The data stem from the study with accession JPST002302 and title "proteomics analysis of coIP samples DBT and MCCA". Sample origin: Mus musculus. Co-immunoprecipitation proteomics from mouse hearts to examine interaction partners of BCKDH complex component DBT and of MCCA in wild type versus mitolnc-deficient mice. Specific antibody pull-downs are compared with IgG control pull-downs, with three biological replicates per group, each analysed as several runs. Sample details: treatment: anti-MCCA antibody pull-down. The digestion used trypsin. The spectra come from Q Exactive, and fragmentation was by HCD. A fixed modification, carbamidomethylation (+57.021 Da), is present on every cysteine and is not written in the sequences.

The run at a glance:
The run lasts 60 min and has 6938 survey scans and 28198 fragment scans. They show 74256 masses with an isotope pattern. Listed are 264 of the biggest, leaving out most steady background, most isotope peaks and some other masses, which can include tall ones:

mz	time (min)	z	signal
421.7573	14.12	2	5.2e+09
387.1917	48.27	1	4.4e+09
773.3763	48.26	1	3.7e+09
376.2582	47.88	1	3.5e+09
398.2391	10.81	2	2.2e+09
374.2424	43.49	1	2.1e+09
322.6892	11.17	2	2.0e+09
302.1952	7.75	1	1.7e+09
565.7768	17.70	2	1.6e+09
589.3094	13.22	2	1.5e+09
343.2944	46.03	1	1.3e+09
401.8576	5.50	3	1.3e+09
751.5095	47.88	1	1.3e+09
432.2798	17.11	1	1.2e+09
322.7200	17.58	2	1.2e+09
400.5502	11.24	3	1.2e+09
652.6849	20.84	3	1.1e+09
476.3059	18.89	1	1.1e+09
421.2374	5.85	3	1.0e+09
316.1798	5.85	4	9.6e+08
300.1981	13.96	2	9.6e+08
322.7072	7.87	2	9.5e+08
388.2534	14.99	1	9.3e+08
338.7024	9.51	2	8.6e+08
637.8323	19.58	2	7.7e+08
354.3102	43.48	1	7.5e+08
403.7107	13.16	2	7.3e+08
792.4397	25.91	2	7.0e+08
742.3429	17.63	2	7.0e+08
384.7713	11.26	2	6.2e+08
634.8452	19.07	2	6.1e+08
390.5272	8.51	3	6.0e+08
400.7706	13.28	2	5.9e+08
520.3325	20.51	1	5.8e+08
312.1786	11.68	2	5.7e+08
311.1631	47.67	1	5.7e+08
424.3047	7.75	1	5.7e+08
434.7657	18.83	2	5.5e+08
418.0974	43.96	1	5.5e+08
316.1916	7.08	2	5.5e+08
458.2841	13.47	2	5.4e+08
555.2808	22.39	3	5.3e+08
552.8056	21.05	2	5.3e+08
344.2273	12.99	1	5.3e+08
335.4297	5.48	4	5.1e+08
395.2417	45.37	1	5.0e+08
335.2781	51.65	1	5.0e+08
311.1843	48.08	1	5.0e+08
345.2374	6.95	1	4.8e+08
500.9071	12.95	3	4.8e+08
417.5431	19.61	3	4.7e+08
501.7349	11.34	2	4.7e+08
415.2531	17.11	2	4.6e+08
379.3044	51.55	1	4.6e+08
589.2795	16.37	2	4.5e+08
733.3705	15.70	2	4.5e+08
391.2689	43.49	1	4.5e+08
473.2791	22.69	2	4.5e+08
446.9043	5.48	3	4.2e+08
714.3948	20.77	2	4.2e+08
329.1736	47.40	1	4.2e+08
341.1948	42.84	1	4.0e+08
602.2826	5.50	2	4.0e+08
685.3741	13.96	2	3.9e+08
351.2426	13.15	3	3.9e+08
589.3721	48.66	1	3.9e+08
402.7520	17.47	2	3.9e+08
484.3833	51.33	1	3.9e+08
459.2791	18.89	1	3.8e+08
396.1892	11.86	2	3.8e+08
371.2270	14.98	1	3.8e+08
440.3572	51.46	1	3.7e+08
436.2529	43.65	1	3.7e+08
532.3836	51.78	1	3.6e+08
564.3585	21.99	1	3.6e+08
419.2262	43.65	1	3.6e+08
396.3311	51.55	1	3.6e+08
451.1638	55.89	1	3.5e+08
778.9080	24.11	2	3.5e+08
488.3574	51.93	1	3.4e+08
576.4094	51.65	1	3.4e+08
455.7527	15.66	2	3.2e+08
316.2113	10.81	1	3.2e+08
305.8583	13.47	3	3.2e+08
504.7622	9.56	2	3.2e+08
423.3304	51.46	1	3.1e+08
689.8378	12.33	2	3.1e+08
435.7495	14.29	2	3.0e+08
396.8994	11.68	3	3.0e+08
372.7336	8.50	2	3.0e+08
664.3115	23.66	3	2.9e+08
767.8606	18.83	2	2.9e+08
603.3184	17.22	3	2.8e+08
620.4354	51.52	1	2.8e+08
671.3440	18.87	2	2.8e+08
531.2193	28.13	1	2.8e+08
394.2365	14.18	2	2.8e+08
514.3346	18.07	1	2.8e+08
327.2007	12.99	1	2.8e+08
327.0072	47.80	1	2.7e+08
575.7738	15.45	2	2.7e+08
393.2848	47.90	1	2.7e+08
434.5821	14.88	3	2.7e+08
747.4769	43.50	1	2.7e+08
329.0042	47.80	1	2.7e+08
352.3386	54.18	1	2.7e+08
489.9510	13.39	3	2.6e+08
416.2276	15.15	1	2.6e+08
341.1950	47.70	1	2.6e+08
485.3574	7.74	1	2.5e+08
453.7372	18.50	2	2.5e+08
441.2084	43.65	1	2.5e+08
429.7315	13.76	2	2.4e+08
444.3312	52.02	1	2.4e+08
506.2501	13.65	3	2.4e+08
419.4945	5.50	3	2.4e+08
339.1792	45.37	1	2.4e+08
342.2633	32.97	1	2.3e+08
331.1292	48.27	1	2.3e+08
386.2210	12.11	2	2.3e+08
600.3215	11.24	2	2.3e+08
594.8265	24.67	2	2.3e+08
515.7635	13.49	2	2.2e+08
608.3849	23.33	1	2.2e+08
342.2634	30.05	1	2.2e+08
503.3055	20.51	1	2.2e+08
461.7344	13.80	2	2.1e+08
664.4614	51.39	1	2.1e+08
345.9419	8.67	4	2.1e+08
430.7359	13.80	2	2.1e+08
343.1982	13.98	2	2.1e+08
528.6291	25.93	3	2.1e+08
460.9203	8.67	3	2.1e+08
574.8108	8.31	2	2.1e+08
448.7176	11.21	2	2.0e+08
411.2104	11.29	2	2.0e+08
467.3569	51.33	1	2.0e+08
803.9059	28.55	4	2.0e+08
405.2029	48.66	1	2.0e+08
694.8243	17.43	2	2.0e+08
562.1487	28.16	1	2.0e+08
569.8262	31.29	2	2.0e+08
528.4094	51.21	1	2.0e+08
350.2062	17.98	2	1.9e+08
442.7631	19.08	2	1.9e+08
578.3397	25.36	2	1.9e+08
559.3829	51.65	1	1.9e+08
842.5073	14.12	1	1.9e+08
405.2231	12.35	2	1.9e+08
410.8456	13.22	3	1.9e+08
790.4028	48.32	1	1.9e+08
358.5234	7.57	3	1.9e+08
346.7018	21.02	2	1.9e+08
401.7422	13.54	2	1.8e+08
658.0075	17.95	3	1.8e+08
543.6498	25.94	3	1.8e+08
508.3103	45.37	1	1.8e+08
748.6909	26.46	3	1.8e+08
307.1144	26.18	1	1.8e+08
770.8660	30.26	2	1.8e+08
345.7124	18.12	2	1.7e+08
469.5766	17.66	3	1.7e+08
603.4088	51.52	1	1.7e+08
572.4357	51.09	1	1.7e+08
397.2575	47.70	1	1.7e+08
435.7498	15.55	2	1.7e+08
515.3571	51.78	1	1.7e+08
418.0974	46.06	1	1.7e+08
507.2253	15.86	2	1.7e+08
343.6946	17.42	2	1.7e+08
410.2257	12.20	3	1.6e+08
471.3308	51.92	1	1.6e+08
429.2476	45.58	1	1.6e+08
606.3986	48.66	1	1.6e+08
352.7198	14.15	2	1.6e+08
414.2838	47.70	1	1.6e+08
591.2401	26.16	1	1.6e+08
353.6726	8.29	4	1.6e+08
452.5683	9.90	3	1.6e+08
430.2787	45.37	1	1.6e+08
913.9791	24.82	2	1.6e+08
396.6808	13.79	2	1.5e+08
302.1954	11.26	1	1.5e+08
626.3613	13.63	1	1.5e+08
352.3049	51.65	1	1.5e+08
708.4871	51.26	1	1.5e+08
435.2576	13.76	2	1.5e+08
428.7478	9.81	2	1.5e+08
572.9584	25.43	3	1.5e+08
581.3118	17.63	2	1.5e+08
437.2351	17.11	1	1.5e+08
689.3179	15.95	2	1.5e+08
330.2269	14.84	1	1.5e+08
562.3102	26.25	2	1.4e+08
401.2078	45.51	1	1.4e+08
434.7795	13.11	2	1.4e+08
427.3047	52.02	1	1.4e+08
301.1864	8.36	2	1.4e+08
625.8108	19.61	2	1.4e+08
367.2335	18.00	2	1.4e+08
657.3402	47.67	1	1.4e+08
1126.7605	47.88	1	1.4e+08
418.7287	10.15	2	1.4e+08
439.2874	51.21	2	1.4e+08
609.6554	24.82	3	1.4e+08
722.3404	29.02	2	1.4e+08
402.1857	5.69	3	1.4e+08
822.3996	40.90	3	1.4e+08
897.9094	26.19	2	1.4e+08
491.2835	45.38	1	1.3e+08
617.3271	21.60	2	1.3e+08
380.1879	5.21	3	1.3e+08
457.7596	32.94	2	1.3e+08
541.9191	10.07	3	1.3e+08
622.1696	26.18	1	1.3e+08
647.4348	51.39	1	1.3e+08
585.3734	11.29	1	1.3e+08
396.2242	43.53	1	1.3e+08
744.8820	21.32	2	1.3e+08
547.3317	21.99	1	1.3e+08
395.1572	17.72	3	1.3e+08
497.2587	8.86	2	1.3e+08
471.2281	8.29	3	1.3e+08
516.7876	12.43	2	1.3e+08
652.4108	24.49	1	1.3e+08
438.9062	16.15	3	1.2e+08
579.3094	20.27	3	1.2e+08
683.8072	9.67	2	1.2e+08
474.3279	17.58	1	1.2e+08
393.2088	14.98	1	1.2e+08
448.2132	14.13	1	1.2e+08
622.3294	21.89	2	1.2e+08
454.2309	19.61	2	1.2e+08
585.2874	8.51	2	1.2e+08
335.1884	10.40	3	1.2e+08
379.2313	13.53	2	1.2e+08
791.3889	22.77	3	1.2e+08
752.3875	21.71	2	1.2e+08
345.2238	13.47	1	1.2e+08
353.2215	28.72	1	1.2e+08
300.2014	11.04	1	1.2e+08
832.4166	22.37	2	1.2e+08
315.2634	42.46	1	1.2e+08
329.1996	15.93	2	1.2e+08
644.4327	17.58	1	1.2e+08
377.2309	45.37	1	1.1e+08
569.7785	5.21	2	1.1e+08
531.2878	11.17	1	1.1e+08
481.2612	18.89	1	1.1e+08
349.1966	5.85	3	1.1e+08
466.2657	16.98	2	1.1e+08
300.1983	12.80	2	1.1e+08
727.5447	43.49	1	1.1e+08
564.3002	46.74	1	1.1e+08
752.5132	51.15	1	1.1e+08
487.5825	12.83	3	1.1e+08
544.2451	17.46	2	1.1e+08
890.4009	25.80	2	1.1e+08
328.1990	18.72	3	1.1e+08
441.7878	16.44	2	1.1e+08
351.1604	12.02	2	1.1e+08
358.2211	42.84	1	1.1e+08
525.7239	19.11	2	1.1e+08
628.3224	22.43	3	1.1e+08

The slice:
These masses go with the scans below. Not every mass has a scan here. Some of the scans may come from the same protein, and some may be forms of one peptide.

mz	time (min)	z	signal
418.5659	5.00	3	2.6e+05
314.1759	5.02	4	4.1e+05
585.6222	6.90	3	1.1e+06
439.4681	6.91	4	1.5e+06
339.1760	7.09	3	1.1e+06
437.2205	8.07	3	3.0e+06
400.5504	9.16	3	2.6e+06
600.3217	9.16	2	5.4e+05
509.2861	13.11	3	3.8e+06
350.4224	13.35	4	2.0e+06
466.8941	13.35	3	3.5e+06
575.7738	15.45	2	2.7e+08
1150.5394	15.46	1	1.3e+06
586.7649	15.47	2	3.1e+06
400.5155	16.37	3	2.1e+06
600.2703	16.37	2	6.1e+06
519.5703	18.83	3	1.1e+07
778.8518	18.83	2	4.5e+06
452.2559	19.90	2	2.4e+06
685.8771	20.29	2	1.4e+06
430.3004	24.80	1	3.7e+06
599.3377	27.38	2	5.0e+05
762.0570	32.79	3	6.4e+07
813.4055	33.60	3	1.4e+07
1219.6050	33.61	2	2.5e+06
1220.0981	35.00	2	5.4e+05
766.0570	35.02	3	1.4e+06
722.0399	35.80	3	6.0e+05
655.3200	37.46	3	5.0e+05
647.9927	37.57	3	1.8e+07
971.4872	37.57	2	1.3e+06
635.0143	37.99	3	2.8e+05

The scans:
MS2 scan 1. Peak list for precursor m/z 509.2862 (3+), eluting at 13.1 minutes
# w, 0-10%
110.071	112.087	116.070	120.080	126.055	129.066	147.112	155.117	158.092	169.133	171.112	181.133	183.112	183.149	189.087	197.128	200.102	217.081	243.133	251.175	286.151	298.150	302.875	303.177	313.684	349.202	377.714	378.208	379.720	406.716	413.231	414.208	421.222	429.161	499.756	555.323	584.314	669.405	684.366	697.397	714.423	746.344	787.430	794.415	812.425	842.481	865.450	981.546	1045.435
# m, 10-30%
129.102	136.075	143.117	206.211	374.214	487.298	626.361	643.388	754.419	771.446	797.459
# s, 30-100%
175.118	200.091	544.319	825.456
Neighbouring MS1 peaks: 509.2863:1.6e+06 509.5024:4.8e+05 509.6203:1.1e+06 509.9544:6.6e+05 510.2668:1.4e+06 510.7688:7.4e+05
Peak assignments:
y1+ +R 175.118
y2+ +Q 303.177
y5+ +LAR 643.388
y6+ +Q 771.446
y7+ +A 842.481
b5+ 555.323
b6+ +E 684.366
y1-NH3+ 158.092
y2-NH3+ 286.151
y6-NH3+ 754.419
y6-NH3++ 377.714
y7-NH3+ 825.456
y7-NH3++ 413.231
b8-H2O+ 865.450
R-NH3 immonium 112.087
Top hit: IQAE[+14.0157]VEAQLARQR
P(correct): 40%
Not ruled out: IQAEVE[+14.0157]AQLARQR, probability 30%; AQVERLRQELQR, probability 10%; anything else, probability 20%
Source protein: Unconventional myosin-VI (Myo6, Q64331), if the peptide is right

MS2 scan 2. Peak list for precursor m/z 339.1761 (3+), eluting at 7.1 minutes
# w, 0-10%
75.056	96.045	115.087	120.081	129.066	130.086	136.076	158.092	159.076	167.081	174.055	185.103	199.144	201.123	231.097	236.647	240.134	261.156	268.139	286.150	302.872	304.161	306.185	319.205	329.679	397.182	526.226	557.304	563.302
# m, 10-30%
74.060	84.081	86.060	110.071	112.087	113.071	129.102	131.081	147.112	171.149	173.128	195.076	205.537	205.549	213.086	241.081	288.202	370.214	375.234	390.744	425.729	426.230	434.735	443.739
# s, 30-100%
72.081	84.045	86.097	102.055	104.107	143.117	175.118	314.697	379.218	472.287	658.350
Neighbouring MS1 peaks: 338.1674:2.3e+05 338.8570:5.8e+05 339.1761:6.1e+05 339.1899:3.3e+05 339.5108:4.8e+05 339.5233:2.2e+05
Peak assignments:
y1+ +R 175.118
y2+ +L 288.202
y3+ +S 375.234
y4+ +P 472.287
y4++ 236.647
y5++ +R 314.697
y6++ +E 379.218
y7++ +E 443.739
y1-NH3+ 158.092
y5-NH3++ 306.185
y6-H2O++ 370.214
y7-H2O++ 434.735
b2-H2O+ 241.081
b4-H2O+ 526.226
a1+ 102.055
a2+ 231.097
E-H2O immonium 84.045
L/I immonium 86.097
R-NH3 immonium 112.087
Top hit: EEERPSLR
P(correct): 99%
Not ruled out: -
Source protein: Ribonuclease inhibitor (Rnh1, Q91VI7)

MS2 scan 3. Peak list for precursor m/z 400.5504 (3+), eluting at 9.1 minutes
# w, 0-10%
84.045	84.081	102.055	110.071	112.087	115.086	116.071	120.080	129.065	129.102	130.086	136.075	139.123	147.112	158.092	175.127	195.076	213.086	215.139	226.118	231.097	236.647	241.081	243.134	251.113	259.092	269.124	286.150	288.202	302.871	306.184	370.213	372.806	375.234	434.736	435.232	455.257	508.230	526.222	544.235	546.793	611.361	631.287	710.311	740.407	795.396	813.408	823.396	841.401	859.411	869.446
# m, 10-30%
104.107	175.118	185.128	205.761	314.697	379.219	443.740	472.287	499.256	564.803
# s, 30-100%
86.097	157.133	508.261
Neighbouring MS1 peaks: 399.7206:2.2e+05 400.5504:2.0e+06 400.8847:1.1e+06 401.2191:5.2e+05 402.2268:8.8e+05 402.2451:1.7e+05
Against scan 2, the neutral mass is about 184.12 Da heavier. Recurring here: that scan's y1+, y2+, y3+, y4+, y4++, y5++, y6++ and y7++.
Peak assignments:
y1+ +R 175.118
y2+ +L 288.202
y3+ +S 375.234
y4+ +P 472.287
y4++ 236.647
y5++ +R 314.697
y6++ +E 379.219
y7++ +E 443.740
y8++ +E 508.261
y9++ +L 564.803
b2+ +AL 185.128
y1-NH3+ 158.092
y4-NH3+ 455.257
y5-NH3+ 611.361
y5-NH3++ 306.184
y6-NH3+ 740.407
y6-H2O++ 370.213
y7-NH3+ 869.446
y7-H2O++ 434.736
y8-H2O++ 499.256
a2+ 157.133
LE-CO internal 215.139
EE-CO internal 231.097
EE-H2O internal 241.081
LE internal 243.134
EE internal 259.092
ER internal 286.150
EEER internal 544.235
E-H2O immonium 84.045
L/I immonium 86.097
E immonium 102.055
R-NH3 immonium 112.087
Top hit: ALEEERPSLR
P(correct): 99%
Not ruled out: -
Source protein: Ribonuclease inhibitor (Rnh1, Q91VI7)

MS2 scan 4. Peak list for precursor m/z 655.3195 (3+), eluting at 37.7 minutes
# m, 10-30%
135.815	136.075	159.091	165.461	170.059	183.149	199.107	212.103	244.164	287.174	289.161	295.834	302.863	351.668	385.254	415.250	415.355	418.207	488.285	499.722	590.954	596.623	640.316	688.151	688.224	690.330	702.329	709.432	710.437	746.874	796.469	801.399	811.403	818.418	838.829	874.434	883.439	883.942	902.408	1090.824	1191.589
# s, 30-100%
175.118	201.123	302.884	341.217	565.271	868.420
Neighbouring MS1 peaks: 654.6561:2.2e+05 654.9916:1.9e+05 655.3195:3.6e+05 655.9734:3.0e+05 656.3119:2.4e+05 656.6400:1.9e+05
Peak assignments:
y1+ +R 175.118
y2+ +N 289.161
y3+ +E 418.207
y4+ +F 565.271
y5+ +H 702.329
y5++ 351.668
y11++ 690.330
y12++ +L 746.874
y13++ +E 811.403
y14++ +N 868.420
b10+ 1191.589
a2+ 201.123
Top hit: DLNELQTLIEAHFENR and a sodium ion in place of a proton (+21.982 Da), position not fixed by the fragments
P(correct): 90%
Not ruled out: -
Source protein: Troponin T, cardiac muscle (Tnnt2, P50752)

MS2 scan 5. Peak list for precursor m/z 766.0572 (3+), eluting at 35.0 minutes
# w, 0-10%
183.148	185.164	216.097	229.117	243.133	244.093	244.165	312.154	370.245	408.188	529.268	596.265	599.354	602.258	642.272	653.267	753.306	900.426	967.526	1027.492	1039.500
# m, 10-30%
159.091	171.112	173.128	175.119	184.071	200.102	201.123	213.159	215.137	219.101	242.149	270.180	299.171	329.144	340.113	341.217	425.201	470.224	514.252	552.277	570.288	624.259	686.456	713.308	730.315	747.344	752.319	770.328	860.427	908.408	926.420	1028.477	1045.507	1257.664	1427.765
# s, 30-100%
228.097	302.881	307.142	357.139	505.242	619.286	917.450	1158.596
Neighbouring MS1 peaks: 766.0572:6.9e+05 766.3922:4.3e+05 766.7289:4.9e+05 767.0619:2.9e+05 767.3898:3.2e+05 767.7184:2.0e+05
Peak assignments:
y2+ +CK 307.142
y3+ +T 408.188
y4+ +P 505.242
y5+ +N 619.286
y6+ +Q 747.344
y7+ +L 860.427
y8+ +G 917.450
y9+ +Q 1045.507
y10+ +L 1158.596
y11+ +V 1257.664
y13+ +GL 1427.765
b7+ 713.308
b8+ +G 770.328
b10+ +VG 926.420
b11+ +L 1039.500
y5-NH3+ 602.258
y6-NH3+ 730.315
y8-NH3+ 900.426
y9-H2O+ 1027.492
y9-NH3+ 1028.477
y9-H2O++ 514.252
b8-H2O+ 752.319
b8-NH3+ 753.306
b10-H2O+ 908.408
LG internal 171.112
LV-CO internal 185.164
LV internal 213.159
EL-CO internal 215.137
NE-CO internal 216.097
LQ internal 242.149
EL internal 243.133
NE internal 244.093
VGL internal 270.180
LQG internal 299.171
DGGV internal 329.144
VLQ internal 341.217
Top hit: [+26.0157]-TNELGDGGVGLVLQGLQNPTCK
P(correct): 30%
Not ruled out: anything else, probability 70%
Source protein: Ribonuclease inhibitor (Rnh1, Q91VI7), if the peptide is right

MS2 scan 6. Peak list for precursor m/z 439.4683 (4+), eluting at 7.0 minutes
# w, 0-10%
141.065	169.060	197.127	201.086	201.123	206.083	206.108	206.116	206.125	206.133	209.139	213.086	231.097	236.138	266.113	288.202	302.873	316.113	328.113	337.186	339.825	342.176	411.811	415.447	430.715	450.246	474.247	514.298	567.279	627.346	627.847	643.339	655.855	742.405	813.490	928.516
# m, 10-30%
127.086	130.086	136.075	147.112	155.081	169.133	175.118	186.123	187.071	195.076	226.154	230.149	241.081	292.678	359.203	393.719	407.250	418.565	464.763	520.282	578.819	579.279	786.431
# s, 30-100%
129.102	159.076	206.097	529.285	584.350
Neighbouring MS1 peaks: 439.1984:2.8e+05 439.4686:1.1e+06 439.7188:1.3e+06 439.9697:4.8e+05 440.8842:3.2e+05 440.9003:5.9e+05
Peak assignments:
y1+ +R 175.118
y3+ +PS 359.203
y5+ +PK 584.350
y5++ 292.678
y7+ +TK 813.490
y7++ 407.250
y8+ +D 928.516
y8++ 464.763
y9++ +E 529.285
y10++ +V 578.819
y11++ +P 627.346
y11+++ 418.565
y12++ +G 655.855
b2+ +DA 187.071
b3+ +E 316.113
y3-NH3+ 342.176
y9-H2O++ 520.282
b2-H2O+ 169.060
a2+ 159.076
GP-CO internal 127.086
GP internal 155.081
PV-CO internal 169.133
PV internal 197.127
AE internal 201.086
KP internal 226.154
TK internal 230.149
y11++ iso1 627.847
Top hit: DAEEGPVEDTKPKPSR
P(correct): 99%
Not ruled out: -
Source protein: Troponin T, cardiac muscle (Tnnt2, P50752)

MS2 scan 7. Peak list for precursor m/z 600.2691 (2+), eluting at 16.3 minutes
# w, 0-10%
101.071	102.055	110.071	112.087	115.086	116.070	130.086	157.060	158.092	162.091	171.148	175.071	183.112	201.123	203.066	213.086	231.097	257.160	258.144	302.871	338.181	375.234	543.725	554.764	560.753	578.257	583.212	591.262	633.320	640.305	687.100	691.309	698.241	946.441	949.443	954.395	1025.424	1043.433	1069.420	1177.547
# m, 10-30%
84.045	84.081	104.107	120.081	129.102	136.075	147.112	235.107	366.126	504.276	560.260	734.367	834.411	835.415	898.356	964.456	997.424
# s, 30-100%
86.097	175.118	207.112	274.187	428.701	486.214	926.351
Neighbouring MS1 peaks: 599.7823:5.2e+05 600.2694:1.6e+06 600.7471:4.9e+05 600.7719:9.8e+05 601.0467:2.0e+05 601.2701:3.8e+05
Peak assignments:
y1+ +R 175.118
y2+ +V 274.187
y4+ +TE 504.276
y7+ +CGL 834.411
y8++ +D[+21.9819] 486.214
y9++ +D 543.725
b3+ +LDD[+21.9819] 366.126
b8+ 926.351
b9+ +V 1025.424
y1-NH3+ 158.092
y2-NH3+ 257.160
y8-NH3+ 954.395
y9-NH3+ 1069.420
a2+ 201.123
a8+ 898.356
a9+ 997.424
prec-H2O++ 591.262
TE-H2O internal 213.086
TE internal 231.097
E-H2O immonium 84.045
L/I immonium 86.097
E immonium 102.055
R-NH3 immonium 112.087
Top hit: LDDCGLTEVR + a sodium ion in place of a proton (+21.982 Da) (site open)
P(correct): 90%
Not ruled out: -
Source protein: Ribonuclease inhibitor (Rnh1, Q91VI7)

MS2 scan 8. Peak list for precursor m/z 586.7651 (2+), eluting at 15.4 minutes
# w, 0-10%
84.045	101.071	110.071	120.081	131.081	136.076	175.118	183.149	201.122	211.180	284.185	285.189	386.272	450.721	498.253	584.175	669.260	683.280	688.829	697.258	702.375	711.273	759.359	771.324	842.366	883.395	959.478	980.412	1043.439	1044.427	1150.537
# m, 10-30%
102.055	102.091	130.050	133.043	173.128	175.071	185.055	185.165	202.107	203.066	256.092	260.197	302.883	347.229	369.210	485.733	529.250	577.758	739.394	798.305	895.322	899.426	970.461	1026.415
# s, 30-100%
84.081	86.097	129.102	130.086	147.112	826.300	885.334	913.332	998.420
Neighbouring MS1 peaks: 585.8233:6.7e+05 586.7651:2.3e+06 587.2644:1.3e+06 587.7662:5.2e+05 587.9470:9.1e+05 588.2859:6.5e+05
Peak assignments:
y1+ +K 147.112
y2+ +L 260.197
y3+ +S 347.229
y4+ +E[+21.9819] 498.253
y6+ +QL 739.394
y7+ +C 899.426
y8+ +A 970.461
y8++ 485.733
y9++ +S 529.250
b2+ +DS 203.066
b7+ 826.300
b8+ +S 913.332
b9+ +L 1026.415
y1-H2O+ 129.102
y1-NH3+ 130.086
b2-H2O+ 185.055
b3-H2O+ 256.092
b8-H2O+ 895.322
a2+ 175.071
a7+ 798.305
a8+ 885.334
a9+ 998.420
prec-H2O++ 577.758
SL-CO internal 173.128
SL internal 201.122
Q-NH3 immonium 84.045
K-NH3 immonium 84.081
L/I immonium 86.097
Q immonium 101.071
C(cam) immonium 133.043
Top hit: DSACQLESLK, carrying a sodium ion in place of a proton (+21.982 Da) at an undetermined site
P(correct): 90%
Not ruled out: -
Source protein: Ribonuclease inhibitor (Rnh1, Q91VI7)

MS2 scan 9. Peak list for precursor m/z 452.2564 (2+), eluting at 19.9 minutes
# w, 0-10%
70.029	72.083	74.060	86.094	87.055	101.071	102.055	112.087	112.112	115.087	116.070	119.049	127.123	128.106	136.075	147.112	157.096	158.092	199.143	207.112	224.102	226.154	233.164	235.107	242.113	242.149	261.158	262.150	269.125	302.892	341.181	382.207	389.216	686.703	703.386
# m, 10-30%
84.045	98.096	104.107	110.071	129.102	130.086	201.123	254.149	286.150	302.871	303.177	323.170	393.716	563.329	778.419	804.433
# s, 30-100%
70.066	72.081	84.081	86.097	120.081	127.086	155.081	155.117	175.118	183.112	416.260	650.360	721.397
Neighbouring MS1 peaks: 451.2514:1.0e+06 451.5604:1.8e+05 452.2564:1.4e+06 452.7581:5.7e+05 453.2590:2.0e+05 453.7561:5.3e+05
Peak assignments:
y1+ +R 175.118
y2+ +Q 303.177
y3+ +L 416.260
y4+ +F 563.329
y5+ +S 650.360
y6+ +A 721.397
y7+ +G 778.419
b2+ +[+26.0157]-VG 183.112
b3+ +A 254.149
b4+ +S 341.181
y1-NH3+ 158.092
y2-NH3+ 286.150
y6-H2O+ 703.386
b4-H2O+ 323.170
a1+ 98.096
a2+ 155.117
a3+ 226.154
SF-CO internal 207.112
FL-CO internal 233.164
SF internal 235.107
LQ internal 242.149
FL internal 261.158
FLQ internal 389.216
V immonium 72.081
Q-NH3 immonium 84.045
L/I immonium 86.097
Q immonium 101.071
R-NH3 immonium 112.087
F immonium 120.081
Top hit: [+26.0157]-VGASFLQR
P(correct): 75%
Not ruled out: anything else, probability 25%
Source protein: Aspartate aminotransferase, mitochondrial (Got2, P05202), if the peptide is right

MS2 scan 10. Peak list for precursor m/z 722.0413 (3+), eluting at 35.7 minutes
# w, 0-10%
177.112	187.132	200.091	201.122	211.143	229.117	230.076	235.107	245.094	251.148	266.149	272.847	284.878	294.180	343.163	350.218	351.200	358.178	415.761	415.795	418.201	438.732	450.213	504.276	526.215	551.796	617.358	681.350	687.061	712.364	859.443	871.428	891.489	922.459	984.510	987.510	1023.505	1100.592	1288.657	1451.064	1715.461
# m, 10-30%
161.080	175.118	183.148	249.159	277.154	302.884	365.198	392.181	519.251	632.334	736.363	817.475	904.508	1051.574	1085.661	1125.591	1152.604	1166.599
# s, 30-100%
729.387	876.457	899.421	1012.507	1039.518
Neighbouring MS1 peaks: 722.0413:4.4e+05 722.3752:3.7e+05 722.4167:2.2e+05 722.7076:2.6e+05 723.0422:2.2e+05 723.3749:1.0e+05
Peak assignments:
y1+ +R 175.118
y3+ +QD 418.201
y4+ +T 519.251
y5+ +I 632.334
y6+ +P 729.387
y6++ 365.198
y7+ +F 876.457
y7++ 438.732
y8+ +Y 1039.518
y9+ +I 1152.604
b2+ +IH 251.148
b3+ +V 350.218
b7+ 736.363
b8+ +Y 899.421
b8++ 450.213
b9+ +L 1012.507
b10+ +I 1125.591
b11+ +Y 1288.657
y6-NH3+ 712.364
a8+ 871.428
a9+ 984.510
PI-CO internal 183.148
PI internal 211.143
YL-CO internal 249.159
YL internal 277.154
DYL internal 392.181
Top hit: IHVN[+0.9840]GVDYLIYFPITQDR
P(correct): 90%
Not ruled out: -
Source protein: Small ribosomal subunit protein uS9m (Mrps9, Q9D7N3)

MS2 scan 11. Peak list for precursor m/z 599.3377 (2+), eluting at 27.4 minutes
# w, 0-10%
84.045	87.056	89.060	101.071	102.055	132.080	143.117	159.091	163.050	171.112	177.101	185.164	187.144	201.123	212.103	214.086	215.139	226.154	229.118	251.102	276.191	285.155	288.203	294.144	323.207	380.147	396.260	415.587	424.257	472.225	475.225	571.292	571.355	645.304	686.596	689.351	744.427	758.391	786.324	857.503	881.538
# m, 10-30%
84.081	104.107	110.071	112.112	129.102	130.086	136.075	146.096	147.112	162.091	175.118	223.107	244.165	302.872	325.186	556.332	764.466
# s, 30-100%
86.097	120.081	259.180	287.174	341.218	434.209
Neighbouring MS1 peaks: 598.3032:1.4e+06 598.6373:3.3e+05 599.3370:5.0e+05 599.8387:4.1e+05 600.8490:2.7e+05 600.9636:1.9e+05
Peak assignments:
y1+ +K 147.112
y2+ +P 244.165
y3+ +P 341.218
y7+ 764.466
b2+ +[+26.0157]-LF 287.174
b3+ +M[+15.9949] 434.209
b5+ +PN 645.304
b6+ +L 758.391
y1-H2O+ 129.102
y1-NH3+ 130.086
y2-H2O+ 226.154
y3-H2O+ 323.207
a1+ 112.112
a2+ 259.180
PN internal 212.103
PNL internal 325.186
PNLV internal 424.257
M[+15.9949]PNL internal 472.225
K-NH3 immonium 84.081
L/I immonium 86.097
N immonium 87.056
F immonium 120.081
Top hit: [+26.0157]-LFM[+15.9949]PNLVPPK
P(correct): 90%
Not ruled out: -
Source protein: Troponin T, cardiac muscle (Tnnt2, P50752)

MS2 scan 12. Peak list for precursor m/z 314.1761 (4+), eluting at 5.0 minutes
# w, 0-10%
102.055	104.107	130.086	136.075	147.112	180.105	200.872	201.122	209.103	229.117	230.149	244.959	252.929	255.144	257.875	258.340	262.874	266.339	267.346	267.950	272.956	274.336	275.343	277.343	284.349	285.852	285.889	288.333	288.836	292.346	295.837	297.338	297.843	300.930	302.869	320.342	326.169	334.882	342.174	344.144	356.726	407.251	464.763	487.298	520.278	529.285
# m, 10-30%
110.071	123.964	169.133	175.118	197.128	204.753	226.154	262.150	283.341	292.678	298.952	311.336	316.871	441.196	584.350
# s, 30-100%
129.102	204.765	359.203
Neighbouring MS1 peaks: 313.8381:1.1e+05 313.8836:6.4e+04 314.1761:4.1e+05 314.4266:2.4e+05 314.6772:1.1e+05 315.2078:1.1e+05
Relative to scan 6, this peptide measures about 501.17 Da lighter. The peaks in common include that scan's y1+, y3+, y5+, y5++, y7++, y8++ and y9++.
Peak assignments:
y1+ +R 175.118
y2+ +S 262.150
y3+ +P 359.203
y3++ 180.105
y4+ +K 487.298
y5+ +P 584.350
y5++ 292.678
y6++ +K 356.726
y7++ +T 407.251
y8++ +D 464.763
y9++ +E 529.285
b2+ +PV 197.128
b3+ +E 326.169
b4+ +D 441.196
y3-NH3+ 342.174
y9-H2O++ 520.278
a2+ 169.133
VED internal 344.144
E immonium 102.055
Top hit: PVEDTKPKPSR
P(correct): 99%
Not ruled out: -
Source protein: Troponin T, cardiac muscle (Tnnt2, P50752)

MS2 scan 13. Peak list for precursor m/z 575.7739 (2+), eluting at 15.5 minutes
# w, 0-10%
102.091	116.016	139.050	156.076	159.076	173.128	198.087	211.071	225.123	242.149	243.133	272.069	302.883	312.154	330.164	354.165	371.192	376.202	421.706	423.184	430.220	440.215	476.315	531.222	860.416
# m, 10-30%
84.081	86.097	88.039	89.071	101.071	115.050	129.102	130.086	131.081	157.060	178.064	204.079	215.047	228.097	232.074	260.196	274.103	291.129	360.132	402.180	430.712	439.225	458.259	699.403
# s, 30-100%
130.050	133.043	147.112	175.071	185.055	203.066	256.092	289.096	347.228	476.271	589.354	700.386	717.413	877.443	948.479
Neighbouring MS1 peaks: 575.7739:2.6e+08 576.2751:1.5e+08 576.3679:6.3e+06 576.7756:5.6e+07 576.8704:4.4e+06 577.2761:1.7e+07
Relative to scan 8, this peptide measures about 21.98 Da lighter. The peaks in common include that scan's b2+, y1+, y2+ and y3+. Shifted by that mass: that scan's y4+ to 476.271, y6+ to 717.413, y7+ to 877.443, y8+ to 948.479.
Peak assignments:
y1+ +K 147.112
y2+ +L 260.196
y3+ +S 347.228
y4+ +E 476.271
y5+ +L 589.354
y6+ +Q 717.413
y7+ +C 877.443
y7++ 439.225
y8+ +A 948.479
b2+ +DS 203.066
b3+ +A 274.103
y1-H2O+ 129.102
y1-NH3+ 130.086
y4-H2O+ 458.259
y6-H2O+ 699.403
y6-NH3+ 700.386
y7-NH3+ 860.416
y7-H2O++ 430.220
y7-NH3++ 430.712
b2-H2O+ 185.055
b3-H2O+ 256.092
a1+ 88.039
a2+ 175.071
SA-CO internal 131.081
SA internal 159.076
AC-CO internal 204.079
LE-H2O internal 225.123
AC internal 232.074
QL internal 242.149
LE internal 243.133
CQ internal 289.096
LES-H2O internal 312.154
LES internal 330.164
ACQ internal 360.132
QLE internal 371.192
CQL internal 402.180
CQLE internal 531.222
K-NH3 immonium 84.081
L/I immonium 86.097
Q immonium 101.071
C(cam) immonium 133.043
Top hit: DSACQLESLK
P(correct): 99%
Not ruled out: -
Source protein: Ribonuclease inhibitor (Rnh1, Q91VI7)

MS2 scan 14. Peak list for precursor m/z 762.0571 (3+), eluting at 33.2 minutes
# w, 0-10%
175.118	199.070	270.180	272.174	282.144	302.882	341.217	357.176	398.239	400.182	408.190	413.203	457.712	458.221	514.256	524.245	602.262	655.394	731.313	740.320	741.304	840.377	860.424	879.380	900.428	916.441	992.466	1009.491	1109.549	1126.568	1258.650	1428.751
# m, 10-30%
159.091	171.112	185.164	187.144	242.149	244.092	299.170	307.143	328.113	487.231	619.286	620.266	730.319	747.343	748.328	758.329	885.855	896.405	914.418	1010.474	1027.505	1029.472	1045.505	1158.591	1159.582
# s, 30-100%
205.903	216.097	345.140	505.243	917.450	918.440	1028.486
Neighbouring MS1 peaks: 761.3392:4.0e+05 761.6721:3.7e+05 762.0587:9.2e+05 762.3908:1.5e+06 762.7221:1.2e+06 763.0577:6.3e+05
Peak assignments: -
Top hit: unassigned

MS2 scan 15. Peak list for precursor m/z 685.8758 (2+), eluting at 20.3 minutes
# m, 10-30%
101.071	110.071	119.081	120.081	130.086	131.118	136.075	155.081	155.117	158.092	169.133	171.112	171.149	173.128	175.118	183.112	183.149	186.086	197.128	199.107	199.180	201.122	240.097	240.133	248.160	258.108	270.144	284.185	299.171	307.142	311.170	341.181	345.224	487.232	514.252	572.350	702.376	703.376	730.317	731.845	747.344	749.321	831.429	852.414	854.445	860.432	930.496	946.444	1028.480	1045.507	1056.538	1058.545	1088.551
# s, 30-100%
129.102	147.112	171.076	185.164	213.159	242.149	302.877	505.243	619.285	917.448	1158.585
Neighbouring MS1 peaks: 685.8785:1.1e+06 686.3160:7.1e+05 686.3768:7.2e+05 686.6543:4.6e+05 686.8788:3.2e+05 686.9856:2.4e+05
Peak assignments:
y1+ +K 147.112
y2+ +C 307.142
y4+ +PT 505.243
y5+ +N 619.285
y6+ +Q 747.344
y7+ +L 860.432
y8+ +G 917.448
y9+ +Q 1045.507
y10+ +L 1158.585
b2+ +LV 213.159
y1-H2O+ 129.102
y1-NH3+ 130.086
y4-H2O+ 487.232
y6-NH3+ 730.317
y9-NH3+ 1028.480
y9-H2O++ 514.252
a2+ 185.164
QG-CO internal 158.092
GL internal 171.112
QG internal 186.086
PT internal 199.107
LQ internal 242.149
LQG internal 299.171
Q immonium 101.071
Top hit: LVLQGLQNPTCK
P(correct): 99%
Not ruled out: -
Source protein: Ribonuclease inhibitor (Rnh1, Q91VI7)

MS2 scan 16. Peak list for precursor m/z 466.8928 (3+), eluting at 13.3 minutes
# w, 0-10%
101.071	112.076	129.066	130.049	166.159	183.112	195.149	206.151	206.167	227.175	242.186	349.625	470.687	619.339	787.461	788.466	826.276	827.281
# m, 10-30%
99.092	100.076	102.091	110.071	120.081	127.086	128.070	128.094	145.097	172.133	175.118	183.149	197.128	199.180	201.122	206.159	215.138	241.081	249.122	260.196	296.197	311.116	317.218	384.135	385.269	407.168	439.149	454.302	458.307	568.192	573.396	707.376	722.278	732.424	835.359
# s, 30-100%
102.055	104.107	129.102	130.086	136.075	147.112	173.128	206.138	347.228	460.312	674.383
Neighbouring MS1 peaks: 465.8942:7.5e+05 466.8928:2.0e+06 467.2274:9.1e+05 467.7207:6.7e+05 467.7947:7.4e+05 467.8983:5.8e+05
Peak assignments:
y1+ +K 147.112
y2+ +L 260.196
y3+ +S 347.228
y4+ +I 460.312
y5+ +L 573.396
b2++ +KK 129.102
b3+ +E[+52.9115] 439.149
b4+ +E 568.192
b6+ +EE 826.276
y1-NH3+ 130.086
y2-H2O+ 242.186
E immonium 102.055
Top hit: KKEEEELISLK and an iron(III) ion in place of three protons (+52.911 Da), position not fixed by the fragments
P(correct): 90%
Not ruled out: -
Source protein: Troponin T, cardiac muscle (Tnnt2, P50752)

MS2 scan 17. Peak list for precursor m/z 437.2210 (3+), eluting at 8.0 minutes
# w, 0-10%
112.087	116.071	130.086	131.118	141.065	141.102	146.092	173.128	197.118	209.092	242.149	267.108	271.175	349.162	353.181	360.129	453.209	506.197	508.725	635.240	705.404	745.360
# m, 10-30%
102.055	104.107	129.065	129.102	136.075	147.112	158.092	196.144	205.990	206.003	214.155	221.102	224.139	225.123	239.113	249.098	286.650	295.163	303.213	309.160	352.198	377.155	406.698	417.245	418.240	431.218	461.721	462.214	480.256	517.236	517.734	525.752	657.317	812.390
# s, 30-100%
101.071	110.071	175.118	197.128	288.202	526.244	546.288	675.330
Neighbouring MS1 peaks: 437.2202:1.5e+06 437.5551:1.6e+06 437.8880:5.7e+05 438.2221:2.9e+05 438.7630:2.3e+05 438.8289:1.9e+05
Peak assignments:
y1+ +R 175.118
y2+ +L 288.202
y3+ +E 417.245
y4+ +E 546.288
y5+ +E 675.330
y6+ +H 812.390
y6++ 406.698
b2+ +QL 242.149
y1-NH3+ 158.092
y2-NH3+ 271.175
y5-H2O+ 657.317
y7-H2O++ 461.721
y7-NH3++ 462.214
y8-H2O++ 525.752
y8-NH3++ 526.244
b2-H2O+ 224.139
b2-NH3+ 225.123
b3-H2O+ 352.198
b3-NH3+ 353.181
b4-H2O+ 480.256
b5-H2O++ 309.160
a1+ 101.071
a2+ 214.155
prec-H2O+++ 431.218
HE-CO internal 239.113
HE-H2O internal 249.098
HE internal 267.108
E immonium 102.055
H immonium 110.071
R-NH3 immonium 112.087
Top hit: QLQQHEEELR
P(correct): 99%
Not ruled out: -
Source protein: Small ribosomal subunit protein mS31 (Mrps31, Q61733)

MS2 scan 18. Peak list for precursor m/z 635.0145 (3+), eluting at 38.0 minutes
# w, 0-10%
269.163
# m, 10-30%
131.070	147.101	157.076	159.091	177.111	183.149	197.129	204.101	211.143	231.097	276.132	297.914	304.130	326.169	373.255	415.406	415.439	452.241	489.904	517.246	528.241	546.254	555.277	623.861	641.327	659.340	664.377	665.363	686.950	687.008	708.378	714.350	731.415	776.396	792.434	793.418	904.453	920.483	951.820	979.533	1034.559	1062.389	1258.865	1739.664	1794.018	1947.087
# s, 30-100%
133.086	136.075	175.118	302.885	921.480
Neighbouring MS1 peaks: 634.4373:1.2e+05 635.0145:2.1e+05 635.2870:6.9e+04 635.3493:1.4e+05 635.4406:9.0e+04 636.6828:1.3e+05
Peak assignments:
y1+ +R 175.118
y3+ +VV 373.255
y5+ +YE 665.363
y6+ +Q 793.418
y7+ +Q 921.480
y8+ +I 1034.559
b2+ +W[+15.9949]T 304.130
b4+ +EL 546.254
b5+ +L 659.340
y6-NH3+ 776.396
y7-NH3+ 904.453
y7-H2O++ 452.241
b4-H2O+ 528.241
b5-H2O+ 641.327
a2+ 276.132
Y immonium 136.075
W immonium 159.091
Top hit: W[+15.9949]TELLPLIQQYEVVR
P(correct): 75%
Not ruled out: anything else, probability 25%
Source protein: Ribonuclease inhibitor (Rnh1, Q91VI7), if the peptide is right

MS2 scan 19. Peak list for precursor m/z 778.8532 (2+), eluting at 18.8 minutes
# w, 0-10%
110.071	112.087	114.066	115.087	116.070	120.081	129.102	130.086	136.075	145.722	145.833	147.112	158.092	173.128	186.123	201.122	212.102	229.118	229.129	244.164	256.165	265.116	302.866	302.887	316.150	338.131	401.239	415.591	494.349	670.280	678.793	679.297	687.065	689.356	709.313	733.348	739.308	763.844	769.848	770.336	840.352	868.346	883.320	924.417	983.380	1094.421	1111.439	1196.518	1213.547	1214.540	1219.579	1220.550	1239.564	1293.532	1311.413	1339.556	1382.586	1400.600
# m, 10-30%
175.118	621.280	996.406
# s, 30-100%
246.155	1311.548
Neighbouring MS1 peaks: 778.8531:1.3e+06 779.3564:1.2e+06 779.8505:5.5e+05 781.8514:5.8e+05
Peak assignments:
y1+ +R 175.118
y2+ +A 246.155
y6+ 689.356
y10+ 1219.579
y11++ +D[+21.9819] 678.793
b2+ +SL 201.122
b3+ +D[+21.9819] 338.131
b6+ +IQC 739.308
b7+ +E 868.346
b8+ +Q 996.406
b10+ +LS 1196.518
b11+ +D 1311.548
b12+ +A 1382.586
y1-NH3+ 158.092
y2-NH3+ 229.129
y11-NH3+ 1339.556
y11-NH3++ 670.280
b11-H2O+ 1293.532
a2+ 173.128
a7+ 840.352
prec-H2O++ 769.848
prec-NH3++ 770.336
LSD internal 316.150
R-NH3 immonium 112.087
y11++ iso1 679.297
Top hit: SLDIQCEQLSDAR with a sodium ion in place of a proton (+21.982 Da) (unlocalised)
P(correct): 90%
Not ruled out: -
Source protein: Ribonuclease inhibitor (Rnh1, Q91VI7)

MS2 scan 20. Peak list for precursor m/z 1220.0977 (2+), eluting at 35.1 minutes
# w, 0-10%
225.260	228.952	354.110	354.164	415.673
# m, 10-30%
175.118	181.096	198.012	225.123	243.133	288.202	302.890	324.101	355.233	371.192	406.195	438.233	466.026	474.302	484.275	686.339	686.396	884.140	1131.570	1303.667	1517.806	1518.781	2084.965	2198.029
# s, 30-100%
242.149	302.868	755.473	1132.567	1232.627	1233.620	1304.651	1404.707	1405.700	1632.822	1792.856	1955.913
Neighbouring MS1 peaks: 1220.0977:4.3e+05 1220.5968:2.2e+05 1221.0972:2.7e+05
Peak assignments:
y1+ +R 175.118
y2+ +L 288.202
y4+ +SV 474.302
y7+ +PLA 755.473
y10+ +SCE 1131.570
y11+ +T 1232.627
y12+ +A 1303.667
y13+ +T 1404.707
y14+ +L 1517.806
y15+ +N[+0.9840] 1632.822
y16+ +C 1792.856
y17+ +Y 1955.913
y18+ +E 2084.965
y19+ +L 2198.029
b2+ +LQ 242.149
b3+ +L 355.233
b4+ +E 484.275
b2-NH3+ 225.123
LE internal 243.133
YC internal 324.101
QLE internal 371.192
LEY internal 406.195
y13+ iso1 1405.700
Top hit: LQLEYCN[+0.9840]LTATSCEPLASVLR
P(correct): 50%
Not ruled out: anything else, probability 50%
Source protein: Ribonuclease inhibitor (Rnh1, Q91VI7), if the peptide is right

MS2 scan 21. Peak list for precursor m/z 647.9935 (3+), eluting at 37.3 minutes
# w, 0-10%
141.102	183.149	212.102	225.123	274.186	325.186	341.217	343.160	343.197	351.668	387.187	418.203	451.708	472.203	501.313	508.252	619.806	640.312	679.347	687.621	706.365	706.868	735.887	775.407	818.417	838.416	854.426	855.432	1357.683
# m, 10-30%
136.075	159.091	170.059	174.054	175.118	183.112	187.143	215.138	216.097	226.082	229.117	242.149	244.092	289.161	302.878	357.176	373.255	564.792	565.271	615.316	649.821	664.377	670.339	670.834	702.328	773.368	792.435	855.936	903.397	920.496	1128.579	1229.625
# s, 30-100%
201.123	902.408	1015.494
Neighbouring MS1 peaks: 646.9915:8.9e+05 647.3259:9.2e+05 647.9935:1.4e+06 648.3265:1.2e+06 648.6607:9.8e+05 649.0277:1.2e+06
Against scan 4, this peptide measures about 21.98 Da lighter. Shared peaks include that scan's y1+, y2+, y3+, y4+, y5+ and y5++. Shifted by that mass, divided by the ion's charge: that scan's y11++ to 679.347, y12++ to 735.887.
Peak assignments:
y1+ +R 175.118
y2+ +N 289.161
y3+ +E 418.203
y4+ +F 565.271
y5+ +H 702.328
y5++ 351.668
y6+ +A 773.368
y6++ 387.187
y7+ +E 902.408
y7++ 451.708
y8+ +I 1015.494
y8++ 508.252
y9+ +L 1128.579
y9++ 564.792
y10+ +T 1229.625
y10++ 615.316
y11+ +Q 1357.683
y11++ 679.347
y12++ +L 735.887
b2+ +DL 229.117
b3+ +N 343.160
b4+ +E 472.203
y11-H2O++ 670.339
y11-NH3++ 670.834
a2+ 201.123
TL-CO internal 187.143
TL internal 215.138
NE-CO internal 216.097
NE-H2O internal 226.082
LQ internal 242.149
NE internal 244.092
LQT-H2O internal 325.186
LQT internal 343.197
LNE internal 357.176
Top hit: DLNELQTLIEAHFENR
P(correct): 99%
Not ruled out: -
Source protein: Troponin T, cardiac muscle (Tnnt2, P50752)

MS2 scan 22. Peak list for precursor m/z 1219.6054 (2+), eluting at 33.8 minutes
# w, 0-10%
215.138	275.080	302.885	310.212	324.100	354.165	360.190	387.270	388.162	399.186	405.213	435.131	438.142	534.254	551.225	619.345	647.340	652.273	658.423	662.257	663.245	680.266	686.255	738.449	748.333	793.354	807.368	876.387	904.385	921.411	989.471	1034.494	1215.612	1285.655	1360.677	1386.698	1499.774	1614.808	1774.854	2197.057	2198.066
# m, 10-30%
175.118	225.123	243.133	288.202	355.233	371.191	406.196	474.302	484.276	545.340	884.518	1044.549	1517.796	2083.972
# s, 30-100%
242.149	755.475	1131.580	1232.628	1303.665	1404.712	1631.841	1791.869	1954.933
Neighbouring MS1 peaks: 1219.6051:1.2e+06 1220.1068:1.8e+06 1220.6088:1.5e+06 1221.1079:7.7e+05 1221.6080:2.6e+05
Peak assignments:
y1+ +R 175.118
y2+ +L 288.202
y3+ +V 387.270
y4+ +S 474.302
y5+ +A 545.340
y6+ +L 658.423
y7+ +P 755.475
y8+ +E 884.518
y9+ +C 1044.549
y10+ +S 1131.580
y11+ +T 1232.628
y12+ +A 1303.665
y13+ +T 1404.712
y14+ +L 1517.796
y15+ +N 1631.841
y16+ +C 1791.869
y17+ +Y 1954.933
y18+ +E 2083.972
y19+ +L 2197.057
b2+ +LQ 242.149
b3+ +L 355.233
b4+ +E 484.276
b5+ +Y 647.340
b6+ +C 807.368
b7+ +N 921.411
b8+ +L 1034.494
y7-NH3+ 738.449
y11-NH3+ 1215.612
y12-H2O+ 1285.655
y13-H2O+ 1386.698
y14-H2O+ 1499.774
y15-NH3+ 1614.808
y16-NH3+ 1774.854
b2-NH3+ 225.123
b7-NH3+ 904.385
a5+ 619.345
LT internal 215.138
LE internal 243.133
CN internal 275.080
YC internal 324.100
QLE internal 371.191
CNL internal 388.162
LEY internal 406.196
YCN internal 438.142
QLEY internal 534.254
YCNL internal 551.225
y19+ iso1 2198.066
Top hit: LQLEYCNLTATSCEPLASVLR
P(correct): 99%
Not ruled out: -
Source protein: Ribonuclease inhibitor (Rnh1, Q91VI7)

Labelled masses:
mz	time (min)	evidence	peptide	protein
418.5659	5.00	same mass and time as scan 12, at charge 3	PVEDTKPKPSR	Tnnt2
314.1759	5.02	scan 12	PVEDTKPKPSR	Tnnt2
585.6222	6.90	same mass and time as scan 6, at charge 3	DAEEGPVEDTKPKPSR	Tnnt2
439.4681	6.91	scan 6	DAEEGPVEDTKPKPSR	Tnnt2
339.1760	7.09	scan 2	EEERPSLR	Rnh1
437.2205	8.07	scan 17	QLQQHEEELR	Mrps31
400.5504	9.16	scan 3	ALEEERPSLR	Rnh1
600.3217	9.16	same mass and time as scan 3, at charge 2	ALEEERPSLR	Rnh1
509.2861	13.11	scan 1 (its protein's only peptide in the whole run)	IQAE[+14.0157]VEAQLARQR (only a guess)	Myo6, if the peptide is right (rests on one peptide)
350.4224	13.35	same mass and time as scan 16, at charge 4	KKEEEELISLK with an iron(III) ion in place of three protons (+52.911 Da); the site is not settled	Tnnt2
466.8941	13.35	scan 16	KKEEEELISLK plus an iron(III) ion in place of three protons (+52.911 Da), site not determined	Tnnt2
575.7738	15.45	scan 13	DSACQLESLK	Rnh1
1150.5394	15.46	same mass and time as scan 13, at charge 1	DSACQLESLK	Rnh1
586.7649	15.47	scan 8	DSACQLESLK with a sodium ion in place of a proton (+21.982 Da); the site is not settled	Rnh1
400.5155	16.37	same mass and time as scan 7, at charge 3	LDDCGLTEVR, carrying a sodium ion in place of a proton (+21.982 Da) at an undetermined site	Rnh1
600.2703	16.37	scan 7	LDDCGLTEVR and a sodium ion in place of a proton (+21.982 Da), position not fixed by the fragments	Rnh1
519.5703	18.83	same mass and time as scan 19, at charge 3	SLDIQCEQLSDAR plus a sodium ion in place of a proton (+21.982 Da), site not determined	Rnh1
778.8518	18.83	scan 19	SLDIQCEQLSDAR with a sodium ion in place of a proton (+21.982 Da) (unlocalised)	Rnh1
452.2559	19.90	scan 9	[+26.0157]-VGASFLQR (uncertain)	Got2, if the peptide is right
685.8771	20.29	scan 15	LVLQGLQNPTCK	Rnh1
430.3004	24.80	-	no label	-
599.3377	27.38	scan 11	[+26.0157]-LFM[+15.9949]PNLVPPK	Tnnt2
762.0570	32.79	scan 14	no label	-
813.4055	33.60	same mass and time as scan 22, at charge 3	LQLEYCNLTATSCEPLASVLR	Rnh1
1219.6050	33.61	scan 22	LQLEYCNLTATSCEPLASVLR	Rnh1
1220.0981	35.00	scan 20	LQLEYCN[+0.9840]LTATSCEPLASVLR (uncertain)	Rnh1, if the peptide is right
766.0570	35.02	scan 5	[+26.0157]-TNELGDGGVGLVLQGLQNPTCK (only a guess)	Rnh1, if the peptide is right
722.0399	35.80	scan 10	IHVN[+0.9840]GVDYLIYFPITQDR	Mrps9
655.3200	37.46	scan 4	DLNELQTLIEAHFENR with a sodium ion in place of a proton (+21.982 Da); the site is not settled	Tnnt2
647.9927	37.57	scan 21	DLNELQTLIEAHFENR	Tnnt2
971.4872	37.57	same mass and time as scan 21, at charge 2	DLNELQTLIEAHFENR	Tnnt2
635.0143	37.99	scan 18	W[+15.9949]TELLPLIQQYEVVR (uncertain)	Rnh1, if the peptide is right

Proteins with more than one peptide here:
- Scans 2, 3, 7, 8, 13, 15, 19 and 22: 7 peptides of Ribonuclease inhibitor (Rnh1, Q91VI7). These scans cover residues 2-14, 30-39, 70-81, 142-162, 191-200 and 444-453 of its 456 residues. Scans 5, 18 and 20 may belong here too.
- Scans 4, 6, 11, 12, 16 and 21: 5 peptides of Troponin T, cardiac muscle (Tnnt2, P50752). These scans cover residues 66-91 and 111-137 of its 301 residues.